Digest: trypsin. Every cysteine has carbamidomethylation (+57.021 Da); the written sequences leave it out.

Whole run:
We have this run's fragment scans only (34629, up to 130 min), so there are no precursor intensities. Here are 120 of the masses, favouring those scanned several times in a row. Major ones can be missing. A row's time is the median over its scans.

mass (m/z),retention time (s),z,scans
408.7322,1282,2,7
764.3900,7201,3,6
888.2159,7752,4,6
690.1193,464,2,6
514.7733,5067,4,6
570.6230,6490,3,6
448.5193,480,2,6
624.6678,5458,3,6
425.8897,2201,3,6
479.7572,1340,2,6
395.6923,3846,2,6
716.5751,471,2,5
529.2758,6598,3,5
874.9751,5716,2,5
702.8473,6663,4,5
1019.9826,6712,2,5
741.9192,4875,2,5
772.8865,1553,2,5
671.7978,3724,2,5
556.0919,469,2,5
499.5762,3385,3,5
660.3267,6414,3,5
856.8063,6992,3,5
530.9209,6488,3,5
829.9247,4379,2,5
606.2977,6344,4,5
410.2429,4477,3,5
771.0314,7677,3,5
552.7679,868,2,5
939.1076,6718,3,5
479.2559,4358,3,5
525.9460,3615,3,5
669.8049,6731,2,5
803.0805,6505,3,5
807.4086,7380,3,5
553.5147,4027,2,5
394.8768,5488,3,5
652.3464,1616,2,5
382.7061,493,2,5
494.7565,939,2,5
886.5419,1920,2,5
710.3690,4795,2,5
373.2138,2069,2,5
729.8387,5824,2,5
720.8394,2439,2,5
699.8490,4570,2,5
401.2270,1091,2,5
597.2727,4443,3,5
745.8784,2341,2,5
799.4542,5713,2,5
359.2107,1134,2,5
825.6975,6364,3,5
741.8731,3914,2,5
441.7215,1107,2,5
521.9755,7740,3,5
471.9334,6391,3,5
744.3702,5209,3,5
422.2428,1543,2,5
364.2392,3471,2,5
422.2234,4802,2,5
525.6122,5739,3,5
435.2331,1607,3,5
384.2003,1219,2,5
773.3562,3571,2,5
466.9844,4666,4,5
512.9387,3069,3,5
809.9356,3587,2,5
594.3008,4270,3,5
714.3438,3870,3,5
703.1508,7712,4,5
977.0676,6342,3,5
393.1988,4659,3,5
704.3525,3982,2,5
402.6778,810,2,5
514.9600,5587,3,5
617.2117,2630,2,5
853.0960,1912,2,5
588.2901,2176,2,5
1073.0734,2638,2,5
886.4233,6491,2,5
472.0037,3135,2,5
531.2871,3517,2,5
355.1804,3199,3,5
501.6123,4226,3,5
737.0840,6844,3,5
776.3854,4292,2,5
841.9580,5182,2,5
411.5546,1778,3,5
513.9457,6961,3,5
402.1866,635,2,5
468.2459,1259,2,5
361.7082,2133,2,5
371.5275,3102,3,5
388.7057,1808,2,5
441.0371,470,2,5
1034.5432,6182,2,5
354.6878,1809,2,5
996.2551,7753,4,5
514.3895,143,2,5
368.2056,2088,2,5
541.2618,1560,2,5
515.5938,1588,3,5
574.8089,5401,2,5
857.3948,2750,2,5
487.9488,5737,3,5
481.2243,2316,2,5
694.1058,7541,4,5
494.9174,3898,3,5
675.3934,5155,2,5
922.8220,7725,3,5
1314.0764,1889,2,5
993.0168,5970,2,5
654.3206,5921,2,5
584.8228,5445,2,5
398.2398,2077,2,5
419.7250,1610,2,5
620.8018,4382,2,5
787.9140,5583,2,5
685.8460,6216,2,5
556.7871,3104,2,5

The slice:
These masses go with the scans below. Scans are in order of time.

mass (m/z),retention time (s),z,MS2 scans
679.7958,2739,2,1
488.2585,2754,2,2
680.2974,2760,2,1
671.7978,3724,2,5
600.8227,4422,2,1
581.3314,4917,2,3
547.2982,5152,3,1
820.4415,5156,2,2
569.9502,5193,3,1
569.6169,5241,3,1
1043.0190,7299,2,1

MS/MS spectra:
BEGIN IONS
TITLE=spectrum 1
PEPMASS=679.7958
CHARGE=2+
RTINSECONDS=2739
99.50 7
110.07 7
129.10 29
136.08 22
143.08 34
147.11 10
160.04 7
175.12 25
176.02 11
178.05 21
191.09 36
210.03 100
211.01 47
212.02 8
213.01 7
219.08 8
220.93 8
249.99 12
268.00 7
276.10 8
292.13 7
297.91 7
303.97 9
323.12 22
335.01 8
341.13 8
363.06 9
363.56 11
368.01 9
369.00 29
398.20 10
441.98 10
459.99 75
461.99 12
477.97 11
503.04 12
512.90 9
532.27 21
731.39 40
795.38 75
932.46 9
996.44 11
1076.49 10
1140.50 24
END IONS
Best hit: SMGSSNPYNM[Oxidation]VR
Estimated confidence: good
Other possibilities: -
Assigned peaks: 136.08 [Y immonium]; 175.12 [y1]; 191.09 [a2]; 219.08 [b2]; 276.10 [b3]; 398.20 [y6++]; 731.39 [y6-CH4SO]; 795.38 [y6]; 932.46 [y8-CH4SO]; 996.44 [y8]; 1140.50 [y10]

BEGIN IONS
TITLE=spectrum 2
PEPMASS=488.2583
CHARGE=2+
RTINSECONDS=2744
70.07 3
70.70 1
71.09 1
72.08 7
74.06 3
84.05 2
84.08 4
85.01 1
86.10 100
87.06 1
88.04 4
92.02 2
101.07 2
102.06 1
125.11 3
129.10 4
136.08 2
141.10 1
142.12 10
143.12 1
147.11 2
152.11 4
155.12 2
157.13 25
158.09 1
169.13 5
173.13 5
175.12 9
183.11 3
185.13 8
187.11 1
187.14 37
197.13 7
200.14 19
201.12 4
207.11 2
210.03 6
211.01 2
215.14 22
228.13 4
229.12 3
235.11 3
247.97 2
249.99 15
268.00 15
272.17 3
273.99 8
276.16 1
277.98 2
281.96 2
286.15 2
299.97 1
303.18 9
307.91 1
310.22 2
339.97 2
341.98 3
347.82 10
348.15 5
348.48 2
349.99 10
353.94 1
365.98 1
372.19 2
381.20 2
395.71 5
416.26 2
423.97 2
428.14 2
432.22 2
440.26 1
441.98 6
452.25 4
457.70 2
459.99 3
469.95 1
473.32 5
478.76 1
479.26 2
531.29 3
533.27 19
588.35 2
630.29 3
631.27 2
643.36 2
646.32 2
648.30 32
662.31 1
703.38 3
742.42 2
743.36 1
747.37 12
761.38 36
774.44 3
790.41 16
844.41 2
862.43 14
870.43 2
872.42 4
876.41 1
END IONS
Best hit: LTIDTEQR
Estimated confidence: firm
Other possibilities: -
Assigned peaks: 74.06 [T immonium]; 84.05 [E-H2O immonium]; 86.10 [L/I immonium]; 88.04 [D immonium]; 101.07 [Q immonium]; 102.06 [E immonium]; 158.09 [y1-NH3]; 175.12 [y1]; 187.14 [a2]; 197.13 [b2-H2O]; 201.12 [internal ID-CO]; 215.14 [b2]; 229.12 [internal ID]; 286.15 [y2-NH3]; 303.18 [y2]; 310.22 [b3-H2O]; 372.19 [y6-H2O++]; 381.20 [y6++]; 432.22 [y3]; 479.26 [p-H2O++]; 533.27 [y4]; 630.29 [y5-H2O]; 631.27 [y5-NH3]; 648.30 [y5]; 761.38 [y6]; 862.43 [y7]

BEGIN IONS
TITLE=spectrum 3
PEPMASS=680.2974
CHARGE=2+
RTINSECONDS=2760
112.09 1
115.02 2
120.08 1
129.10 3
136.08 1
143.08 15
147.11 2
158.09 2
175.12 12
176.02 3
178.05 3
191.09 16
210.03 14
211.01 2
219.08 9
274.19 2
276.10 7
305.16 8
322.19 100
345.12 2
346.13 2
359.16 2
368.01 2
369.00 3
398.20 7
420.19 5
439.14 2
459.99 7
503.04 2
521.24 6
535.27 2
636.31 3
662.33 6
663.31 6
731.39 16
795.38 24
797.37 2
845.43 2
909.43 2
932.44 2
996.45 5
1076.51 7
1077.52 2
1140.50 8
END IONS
Best hit: SMGSSNPYNM[Oxidation]VR as its M+1 isotope
Estimated confidence: firm
Other possibilities: -
Assigned peaks: 112.09 [R-NH3 immonium]; 136.08 [Y immonium]; 158.09 [y1-NH3]; 175.12 [y1]; 191.09 [a2]; 219.08 [b2]; 274.19 [y2]; 276.10 [b3]; 345.12 [b4-H2O]; 346.13 [internal GSSN]; 398.20 [y6++]; 535.27 [y4]; 731.39 [y6-CH4SO]; 795.38 [y6]; 845.43 [y7-CH4SO]; 909.43 [y7]; 996.45 [y8]; 1140.50 [y10]

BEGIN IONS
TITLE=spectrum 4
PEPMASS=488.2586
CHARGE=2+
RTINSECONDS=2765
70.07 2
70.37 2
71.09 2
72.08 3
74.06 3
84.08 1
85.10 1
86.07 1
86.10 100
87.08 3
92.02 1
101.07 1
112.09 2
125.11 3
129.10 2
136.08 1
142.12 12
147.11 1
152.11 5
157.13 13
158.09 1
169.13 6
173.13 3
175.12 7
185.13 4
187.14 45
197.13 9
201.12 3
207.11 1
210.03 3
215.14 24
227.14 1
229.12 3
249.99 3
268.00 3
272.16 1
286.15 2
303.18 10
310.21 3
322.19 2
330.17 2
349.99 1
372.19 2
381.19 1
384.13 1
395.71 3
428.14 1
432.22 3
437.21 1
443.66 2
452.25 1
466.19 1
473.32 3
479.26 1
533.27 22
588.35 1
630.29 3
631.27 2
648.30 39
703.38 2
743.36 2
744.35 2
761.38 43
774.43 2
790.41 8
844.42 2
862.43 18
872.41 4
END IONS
Same precursor as scan 2 and at about the same time. Recurring here: that scan's y1, y2, y3, y4, y5, y6, y6++ and y7.
Best hit: LTIDTEQR
Estimated confidence: firm
Other possibilities: -
Assigned peaks: 74.06 [T immonium]; 86.10 [L/I immonium]; 101.07 [Q immonium]; 112.09 [R-NH3 immonium]; 158.09 [y1-NH3]; 175.12 [y1]; 187.14 [a2]; 197.13 [b2-H2O]; 201.12 [internal ID-CO]; 215.14 [b2]; 229.12 [internal ID]; 286.15 [y2-NH3]; 303.18 [y2]; 310.21 [b3-H2O]; 330.17 [internal TID]; 372.19 [y6-H2O++]; 381.19 [y6++]; 432.22 [y3]; 479.26 [p-H2O++]; 533.27 [y4]; 630.29 [y5-H2O]; 631.27 [y5-NH3]; 648.30 [y5]; 743.36 [y6-H2O]; 744.35 [y6-NH3]; 761.38 [y6]; 844.42 [y7-H2O]; 862.43 [y7]

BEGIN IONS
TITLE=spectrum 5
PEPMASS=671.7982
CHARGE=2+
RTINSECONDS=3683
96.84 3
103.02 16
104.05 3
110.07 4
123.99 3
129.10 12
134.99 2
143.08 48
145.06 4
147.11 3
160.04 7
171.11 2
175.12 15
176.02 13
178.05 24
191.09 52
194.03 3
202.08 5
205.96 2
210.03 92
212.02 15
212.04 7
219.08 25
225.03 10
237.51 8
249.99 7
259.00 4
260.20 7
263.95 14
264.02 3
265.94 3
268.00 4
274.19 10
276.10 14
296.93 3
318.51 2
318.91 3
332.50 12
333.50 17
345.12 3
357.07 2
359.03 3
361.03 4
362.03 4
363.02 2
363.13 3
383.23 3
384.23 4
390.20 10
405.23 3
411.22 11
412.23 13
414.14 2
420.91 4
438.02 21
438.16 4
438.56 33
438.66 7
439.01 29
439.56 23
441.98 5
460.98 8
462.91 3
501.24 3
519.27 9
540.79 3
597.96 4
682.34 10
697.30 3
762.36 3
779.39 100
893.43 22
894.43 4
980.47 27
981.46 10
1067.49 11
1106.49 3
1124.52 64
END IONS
Compared with scan 1, this peptide measures about 16.00 Da lighter. Recurring here: that scan's b2, b3 and y1. Shifted by that mass, divided by the ion's charge: scan 1's y6 to 779.39, y6++ to 390.20, y10 to 1124.52.
Best hit: SMGSSNPYNMVR
Estimated confidence: firm
Other possibilities: -
Assigned peaks: 104.05 [M immonium]; 145.06 [internal GS]; 175.12 [y1]; 191.09 [a2]; 202.08 [internal SN]; 219.08 [b2]; 274.19 [y2]; 276.10 [b3]; 345.12 [b4-H2O]; 363.13 [b4]; 390.20 [y6++]; 405.23 [y3]; 519.27 [y4]; 682.34 [y5]; 762.36 [y6-NH3]; 779.39 [y6]; 893.43 [y7]; 980.47 [y8]; 1067.49 [y9]; 1124.52 [y10]

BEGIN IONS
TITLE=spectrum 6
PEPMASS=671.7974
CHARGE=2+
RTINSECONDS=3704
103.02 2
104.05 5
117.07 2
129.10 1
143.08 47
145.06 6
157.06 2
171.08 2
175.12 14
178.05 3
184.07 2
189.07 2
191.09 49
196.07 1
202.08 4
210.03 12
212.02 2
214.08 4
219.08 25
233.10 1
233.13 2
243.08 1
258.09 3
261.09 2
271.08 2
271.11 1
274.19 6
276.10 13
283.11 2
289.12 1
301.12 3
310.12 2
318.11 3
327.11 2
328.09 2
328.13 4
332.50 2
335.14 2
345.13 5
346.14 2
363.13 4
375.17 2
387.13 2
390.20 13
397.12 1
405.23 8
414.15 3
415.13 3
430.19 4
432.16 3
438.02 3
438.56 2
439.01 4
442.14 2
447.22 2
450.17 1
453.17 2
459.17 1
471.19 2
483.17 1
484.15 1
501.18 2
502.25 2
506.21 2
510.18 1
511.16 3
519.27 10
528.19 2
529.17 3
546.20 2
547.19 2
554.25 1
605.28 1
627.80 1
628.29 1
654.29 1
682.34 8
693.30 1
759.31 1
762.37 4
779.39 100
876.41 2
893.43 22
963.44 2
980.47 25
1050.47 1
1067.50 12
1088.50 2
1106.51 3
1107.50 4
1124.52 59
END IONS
The same precursor as scan 5 and at about the same time. The peaks in common include that scan's y4, y5, y6, y6++, y7, y8, y9 and y10.
Best hit: SMGSSNPYNMVR
Estimated confidence: firm
Other possibilities: -
Assigned peaks: 104.05 [M immonium]; 117.07 [internal GS-CO]; 145.06 [internal GS]; 175.12 [y1]; 184.07 [internal SN-H2O]; 189.07 [internal MG]; 191.09 [a2]; 202.08 [internal SN]; 219.08 [b2]; 258.09 [b3-H2O]; 271.11 [internal SSN-H2O]; 274.19 [y2]; 276.10 [b3]; 289.12 [internal SSN]; 335.14 [a4]; 345.13 [b4-H2O]; 346.14 [internal GSSN]; 363.13 [b4]; 375.17 [internal NPY]; 390.20 [y6++]; 405.23 [y3]; 432.16 [b5-H2O]; 447.22 [y7++]; 450.17 [b5]; 502.25 [y4-NH3]; 506.21 [internal PYNM]; 519.27 [y4]; 546.20 [b6-H2O]; 554.25 [y10-NH3++]; 605.28 [internal PYNMV]; 628.29 [y11++]; 682.34 [y5]; 762.37 [y6-NH3]; 779.39 [y6]; 876.41 [y7-NH3]; 893.43 [y7]; 963.44 [y8-NH3]; 980.47 [y8]; 1050.47 [y9-NH3]; 1067.50 [y9]; 1106.51 [y10-H2O]; 1107.50 [y10-NH3]; 1124.52 [y10]

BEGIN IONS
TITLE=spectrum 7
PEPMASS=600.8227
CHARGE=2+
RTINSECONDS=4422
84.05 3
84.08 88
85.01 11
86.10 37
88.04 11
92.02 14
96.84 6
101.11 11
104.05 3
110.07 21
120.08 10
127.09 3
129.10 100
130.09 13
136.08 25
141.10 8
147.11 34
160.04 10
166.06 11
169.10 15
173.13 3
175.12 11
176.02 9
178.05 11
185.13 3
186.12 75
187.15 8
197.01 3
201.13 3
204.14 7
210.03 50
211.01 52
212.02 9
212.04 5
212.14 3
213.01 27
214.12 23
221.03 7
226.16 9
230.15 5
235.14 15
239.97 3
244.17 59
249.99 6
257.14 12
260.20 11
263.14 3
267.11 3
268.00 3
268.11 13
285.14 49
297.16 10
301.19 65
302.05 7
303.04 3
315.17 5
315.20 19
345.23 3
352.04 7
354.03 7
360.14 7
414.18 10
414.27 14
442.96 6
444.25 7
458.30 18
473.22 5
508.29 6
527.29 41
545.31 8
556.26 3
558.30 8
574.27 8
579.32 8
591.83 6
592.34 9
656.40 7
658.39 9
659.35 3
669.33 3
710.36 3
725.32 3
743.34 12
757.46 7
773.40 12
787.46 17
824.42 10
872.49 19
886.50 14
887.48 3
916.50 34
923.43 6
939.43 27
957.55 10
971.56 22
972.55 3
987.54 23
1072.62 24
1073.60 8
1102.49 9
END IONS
Best hit: NVTINNMLPGK
Estimated confidence: firm
Other possibilities: -
Assigned peaks: 84.08 [K-NH3 immonium]; 86.10 [L/I immonium]; 101.11 [K immonium]; 104.05 [M immonium]; 129.10 [y1-H2O]; 130.09 [y1-NH3]; 147.11 [y1]; 186.12 [a2]; 204.14 [y2]; 214.12 [b2]; 297.16 [b3-H2O]; 301.19 [y3]; 315.17 [b3]; 360.14 [internal NNM]; 414.27 [y4]; 473.22 [internal INNM]; 545.31 [y5]; 659.35 [y6]; 773.40 [y7]; 987.54 [y9]
Probable second peptide in the scan: KTVDVLMVAPK (2+), giving 230.15 [b2]; 244.17 [y2]; 315.20 [y3]; 444.25 [b4]; 656.40 [b6]; 872.49 [y8]; 957.55 [b9]; 971.56 [y9]; 1072.62 [y10]

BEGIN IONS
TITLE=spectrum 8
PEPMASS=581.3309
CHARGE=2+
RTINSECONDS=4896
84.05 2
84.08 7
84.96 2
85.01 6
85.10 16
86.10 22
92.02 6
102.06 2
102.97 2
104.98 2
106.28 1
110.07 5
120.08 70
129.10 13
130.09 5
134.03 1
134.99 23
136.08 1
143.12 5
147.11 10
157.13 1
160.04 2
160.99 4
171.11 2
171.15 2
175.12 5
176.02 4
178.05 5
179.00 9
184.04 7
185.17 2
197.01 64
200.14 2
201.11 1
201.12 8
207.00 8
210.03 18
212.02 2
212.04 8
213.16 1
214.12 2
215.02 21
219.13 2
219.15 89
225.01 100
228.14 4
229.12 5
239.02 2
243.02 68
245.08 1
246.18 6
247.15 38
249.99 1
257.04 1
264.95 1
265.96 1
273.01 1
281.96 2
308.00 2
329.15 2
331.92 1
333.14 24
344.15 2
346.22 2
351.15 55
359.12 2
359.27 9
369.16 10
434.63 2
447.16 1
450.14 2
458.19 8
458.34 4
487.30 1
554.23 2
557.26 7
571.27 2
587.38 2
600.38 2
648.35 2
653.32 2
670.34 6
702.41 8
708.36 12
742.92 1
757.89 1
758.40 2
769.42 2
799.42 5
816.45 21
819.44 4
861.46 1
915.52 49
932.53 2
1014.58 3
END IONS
Best hit: FVVNDEVLVK
Estimated confidence: firm
Other possibilities: -
Assigned peaks: 84.05 [E-H2O immonium]; 84.08 [K-NH3 immonium]; 86.10 [L/I immonium]; 102.06 [E immonium]; 120.08 [F immonium]; 129.10 [y1-H2O]; 130.09 [y1-NH3]; 147.11 [y1]; 219.15 [a2]; 246.18 [y2]; 247.15 [b2]; 329.15 [internal VND]; 344.15 [internal DEV]; 346.22 [b3]; 359.12 [internal NDE]; 359.27 [y3]; 458.19 [internal VNDE]; 458.34 [y4]; 587.38 [y5]; 702.41 [y6]; 799.42 [y7-NH3]; 816.45 [y7]; 915.52 [y8]; 1014.58 [y9]

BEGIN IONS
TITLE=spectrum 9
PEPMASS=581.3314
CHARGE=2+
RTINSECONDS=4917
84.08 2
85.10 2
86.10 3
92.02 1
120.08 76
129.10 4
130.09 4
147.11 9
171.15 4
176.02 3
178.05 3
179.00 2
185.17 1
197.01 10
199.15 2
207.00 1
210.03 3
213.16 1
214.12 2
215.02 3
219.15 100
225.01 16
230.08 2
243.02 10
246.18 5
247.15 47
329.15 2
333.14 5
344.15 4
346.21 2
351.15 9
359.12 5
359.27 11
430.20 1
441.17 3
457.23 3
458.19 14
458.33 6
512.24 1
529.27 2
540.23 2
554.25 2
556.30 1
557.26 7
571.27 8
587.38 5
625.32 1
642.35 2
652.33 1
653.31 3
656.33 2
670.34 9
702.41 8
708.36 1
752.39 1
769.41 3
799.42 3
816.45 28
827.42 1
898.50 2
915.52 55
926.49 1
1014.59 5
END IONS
The same precursor as scan 8 and at about the same time. Recurring here: scan 8's y2, y3, y4, y5, y6, y7, y8 and y9.
Best hit: FVVNDEVLVK
Estimated confidence: firm
Other possibilities: -
Assigned peaks: 84.08 [K-NH3 immonium]; 86.10 [L/I immonium]; 120.08 [F immonium]; 129.10 [y1-H2O]; 130.09 [y1-NH3]; 147.11 [y1]; 171.15 [internal VV-CO]; 185.17 [internal VL-CO]; 199.15 [internal VV]; 213.16 [internal VL]; 214.12 [internal VN]; 219.15 [a2]; 230.08 [internal ND]; 246.18 [y2]; 247.15 [b2]; 329.15 [internal VND]; 344.15 [internal DEV]; 346.21 [b3]; 359.12 [internal NDE]; 359.27 [y3]; 457.23 [internal DEVL]; 458.19 [internal VNDE]; 458.33 [y4]; 587.38 [y5]; 702.41 [y6]; 799.42 [y7-NH3]; 816.45 [y7]; 898.50 [y8-NH3]; 915.52 [y8]; 1014.59 [y9]

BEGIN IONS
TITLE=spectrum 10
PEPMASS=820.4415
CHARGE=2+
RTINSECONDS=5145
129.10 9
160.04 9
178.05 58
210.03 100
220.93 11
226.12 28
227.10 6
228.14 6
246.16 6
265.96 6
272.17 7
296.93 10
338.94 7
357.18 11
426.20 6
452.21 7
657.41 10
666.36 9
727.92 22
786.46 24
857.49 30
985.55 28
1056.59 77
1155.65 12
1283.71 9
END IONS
Best hit: LNEQVAQAEAQLVAR
Estimated confidence: firm
Other possibilities: -
Assigned peaks: 228.14 [b2]; 246.16 [y2]; 357.18 [b3]; 657.41 [y6]; 786.46 [y7]; 857.49 [y8]; 985.55 [y9]; 1056.59 [y10]; 1155.65 [y11]; 1283.71 [y12]

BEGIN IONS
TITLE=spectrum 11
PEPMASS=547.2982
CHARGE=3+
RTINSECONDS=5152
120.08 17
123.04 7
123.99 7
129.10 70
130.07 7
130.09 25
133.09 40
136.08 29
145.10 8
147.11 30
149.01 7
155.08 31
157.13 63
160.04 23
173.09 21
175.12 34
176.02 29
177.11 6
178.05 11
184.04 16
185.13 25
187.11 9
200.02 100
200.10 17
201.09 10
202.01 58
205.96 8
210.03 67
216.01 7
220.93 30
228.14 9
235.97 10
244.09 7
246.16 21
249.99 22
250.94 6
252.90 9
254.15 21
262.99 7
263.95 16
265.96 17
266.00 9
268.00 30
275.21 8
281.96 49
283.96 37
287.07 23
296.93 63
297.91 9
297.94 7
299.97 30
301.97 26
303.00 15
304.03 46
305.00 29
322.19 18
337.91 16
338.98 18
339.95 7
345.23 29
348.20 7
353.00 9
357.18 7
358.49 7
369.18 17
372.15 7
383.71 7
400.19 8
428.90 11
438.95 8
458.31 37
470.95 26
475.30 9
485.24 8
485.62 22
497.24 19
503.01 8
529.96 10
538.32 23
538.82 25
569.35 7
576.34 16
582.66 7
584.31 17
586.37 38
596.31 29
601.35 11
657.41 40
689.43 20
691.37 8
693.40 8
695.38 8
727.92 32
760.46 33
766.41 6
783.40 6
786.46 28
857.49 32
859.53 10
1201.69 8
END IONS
Same neutral mass as scan 10, in a different charge state and at about the same time. Recurring here: scan 10's b2, b3, y2, y6, y7 and y8.
Best hit: LNEQVAQAEAQLVAR
Estimated confidence: firm
Other possibilities: -
Assigned peaks: 175.12 [y1]; 228.14 [b2]; 246.16 [y2]; 345.23 [y3]; 357.18 [b3]; 458.31 [y4]; 485.24 [b4]; 569.35 [y5-NH3]; 584.31 [b5]; 586.37 [y5]; 657.41 [y6]; 783.40 [b7]; 786.46 [y7]; 857.49 [y8]

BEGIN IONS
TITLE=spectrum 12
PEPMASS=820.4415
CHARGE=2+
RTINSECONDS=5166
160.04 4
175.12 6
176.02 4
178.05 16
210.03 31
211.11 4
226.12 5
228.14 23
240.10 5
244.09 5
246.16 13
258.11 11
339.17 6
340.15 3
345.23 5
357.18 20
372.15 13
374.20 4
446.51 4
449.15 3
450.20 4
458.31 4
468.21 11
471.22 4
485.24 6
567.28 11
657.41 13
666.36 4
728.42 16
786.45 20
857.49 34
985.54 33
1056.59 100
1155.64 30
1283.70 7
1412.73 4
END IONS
The same precursor as scan 10 and at about the same time. Shared peaks include that scan's y2, y6, y7, y8, y9, y10, y11 and y12.
Best hit: LNEQVAQAEAQLVAR
Estimated confidence: firm
Other possibilities: -
Assigned peaks: 175.12 [y1]; 211.11 [b2-NH3]; 228.14 [b2]; 240.10 [internal EQ-H2O]; 244.09 [internal NE]; 246.16 [y2]; 258.11 [internal EQ]; 339.17 [b3-H2O]; 340.15 [b3-NH3]; 345.23 [y3]; 357.18 [b3]; 372.15 [internal NEQ]; 458.31 [y4]; 468.21 [b4-NH3]; 471.22 [internal NEQV]; 485.24 [b4]; 567.28 [b5-NH3]; 657.41 [y6]; 786.45 [y7]; 857.49 [y8]; 985.54 [y9]; 1056.59 [y10]; 1155.64 [y11]; 1283.70 [y12]; 1412.73 [y13]

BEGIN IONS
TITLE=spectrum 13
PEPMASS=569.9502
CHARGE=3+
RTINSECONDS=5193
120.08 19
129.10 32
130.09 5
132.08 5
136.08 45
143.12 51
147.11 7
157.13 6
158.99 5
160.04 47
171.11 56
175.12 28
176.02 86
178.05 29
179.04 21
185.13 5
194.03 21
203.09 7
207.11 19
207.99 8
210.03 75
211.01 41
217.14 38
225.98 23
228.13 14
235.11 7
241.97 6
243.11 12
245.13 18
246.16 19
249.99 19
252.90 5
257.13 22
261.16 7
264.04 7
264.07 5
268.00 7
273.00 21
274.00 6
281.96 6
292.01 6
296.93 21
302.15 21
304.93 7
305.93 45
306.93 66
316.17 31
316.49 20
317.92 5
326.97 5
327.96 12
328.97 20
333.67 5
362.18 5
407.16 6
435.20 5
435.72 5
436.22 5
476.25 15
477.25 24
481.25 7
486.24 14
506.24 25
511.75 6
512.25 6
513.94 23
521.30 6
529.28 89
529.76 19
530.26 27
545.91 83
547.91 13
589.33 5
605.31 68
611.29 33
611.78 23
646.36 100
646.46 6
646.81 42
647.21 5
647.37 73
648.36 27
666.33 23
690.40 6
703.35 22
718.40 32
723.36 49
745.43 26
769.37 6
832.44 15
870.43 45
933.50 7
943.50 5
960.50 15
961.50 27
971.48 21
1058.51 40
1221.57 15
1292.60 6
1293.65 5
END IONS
Best hit: VAMLAYSTFGHPAGER as its M+1 isotope
Estimated confidence: firm
Other possibilities: -
Assigned peaks: 120.08 [F immonium]; 136.08 [Y immonium]; 143.12 [a2]; 171.11 [b2]; 175.12 [y1]; 302.15 [b3]; 316.17 [internal AML]; 333.67 [y6++]; 362.18 [y7++]; 435.72 [y8++]; 486.24 [y9++]; 512.25 [y5-NH3]; 529.28 [y5]; 529.76 [y10++]; 530.26 [y10++ isotope]; 611.29 [y11++]; 646.81 [y12++]; 666.33 [y6]; 703.35 [y13++]; 723.36 [y7]; 870.43 [y8]; 971.48 [y9]; 1058.51 [y10]; 1221.57 [y11]; 1292.60 [y12]

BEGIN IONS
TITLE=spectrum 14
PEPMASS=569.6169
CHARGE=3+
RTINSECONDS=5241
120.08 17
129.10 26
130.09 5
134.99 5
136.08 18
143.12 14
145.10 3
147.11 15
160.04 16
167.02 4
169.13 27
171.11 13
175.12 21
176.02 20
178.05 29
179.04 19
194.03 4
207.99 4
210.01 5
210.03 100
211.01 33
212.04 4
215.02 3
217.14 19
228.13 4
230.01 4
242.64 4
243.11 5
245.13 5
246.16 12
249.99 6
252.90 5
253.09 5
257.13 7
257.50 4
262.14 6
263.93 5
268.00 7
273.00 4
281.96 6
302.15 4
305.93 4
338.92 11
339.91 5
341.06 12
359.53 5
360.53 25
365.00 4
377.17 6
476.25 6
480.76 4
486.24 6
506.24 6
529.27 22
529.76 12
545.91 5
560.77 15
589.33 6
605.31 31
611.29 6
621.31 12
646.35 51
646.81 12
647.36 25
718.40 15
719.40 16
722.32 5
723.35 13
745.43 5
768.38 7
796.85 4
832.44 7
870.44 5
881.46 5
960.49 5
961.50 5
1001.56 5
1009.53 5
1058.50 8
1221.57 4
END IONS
Best hit: VAMLAYSTFGHPAGER
Estimated confidence: firm
Other possibilities: -
Assigned peaks: 120.08 [F immonium]; 136.08 [Y immonium]; 143.12 [a2]; 171.11 [b2]; 175.12 [y1]; 302.15 [b3]; 486.24 [y9++]; 529.27 [y5]; 529.76 [y10++]; 611.29 [y11++]; 646.81 [y12++]; 723.35 [y7]; 870.44 [y8]; 1058.50 [y10]; 1221.57 [y11]

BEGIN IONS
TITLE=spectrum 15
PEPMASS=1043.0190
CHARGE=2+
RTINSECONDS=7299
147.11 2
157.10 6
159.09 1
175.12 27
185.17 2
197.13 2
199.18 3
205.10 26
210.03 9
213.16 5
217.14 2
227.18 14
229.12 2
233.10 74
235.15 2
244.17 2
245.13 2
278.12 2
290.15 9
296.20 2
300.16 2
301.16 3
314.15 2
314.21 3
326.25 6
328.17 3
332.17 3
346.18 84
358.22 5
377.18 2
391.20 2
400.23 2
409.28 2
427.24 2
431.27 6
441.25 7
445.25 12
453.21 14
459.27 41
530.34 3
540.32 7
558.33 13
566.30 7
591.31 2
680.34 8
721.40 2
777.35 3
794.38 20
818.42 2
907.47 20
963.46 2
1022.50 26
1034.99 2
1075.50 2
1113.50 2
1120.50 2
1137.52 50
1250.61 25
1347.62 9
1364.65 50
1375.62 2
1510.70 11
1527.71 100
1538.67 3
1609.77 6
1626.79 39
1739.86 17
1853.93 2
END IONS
Best hit: TMILVYNLDDINNLYDR
Estimated confidence: firm
Other possibilities: -
Assigned peaks: 175.12 [y1]; 185.17 [internal LV-CO]; 199.18 [internal IL-CO]; 205.10 [a2]; 213.16 [internal LV]; 217.14 [internal MI-CO]; 227.18 [internal IL]; 229.12 [internal LD]; 233.10 [b2]; 245.13 [internal MI]; 278.12 [internal YN]; 290.15 [y2]; 326.25 [internal ILV]; 328.17 [b3-H2O]; 346.18 [b3]; 358.22 [internal MIL]; 377.18 [internal VYN]; 391.20 [internal YNL]; 431.27 [a4]; 441.25 [b4-H2O]; 453.21 [y3]; 459.27 [b4]; 530.34 [a5]; 540.32 [b5-H2O]; 558.33 [b5]; 566.30 [y4]; 680.34 [y5]; 721.40 [b6]; 777.35 [y6-NH3]; 794.38 [y6]; 907.47 [y7]; 1022.50 [y8]; 1120.50 [y9-NH3]; 1137.52 [y9]; 1250.61 [y10]; 1347.62 [y11-NH3]; 1364.65 [y11]; 1510.70 [y12-NH3]; 1527.71 [y12]; 1626.79 [y13]; 1739.86 [y14]

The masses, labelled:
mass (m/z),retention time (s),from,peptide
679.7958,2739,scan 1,SMGSSNPYNM[Oxidation]VR
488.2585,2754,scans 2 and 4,LTIDTEQR
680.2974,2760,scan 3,SMGSSNPYNM[Oxidation]VR as its M+1 isotope
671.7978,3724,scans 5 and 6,SMGSSNPYNMVR
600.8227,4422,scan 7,NVTINNMLPGK
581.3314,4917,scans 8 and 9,FVVNDEVLVK
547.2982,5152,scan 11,LNEQVAQAEAQLVAR
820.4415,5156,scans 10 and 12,LNEQVAQAEAQLVAR
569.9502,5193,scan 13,VAMLAYSTFGHPAGER as its M+1 isotope
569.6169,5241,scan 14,VAMLAYSTFGHPAGER
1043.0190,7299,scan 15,TMILVYNLDDINNLYDR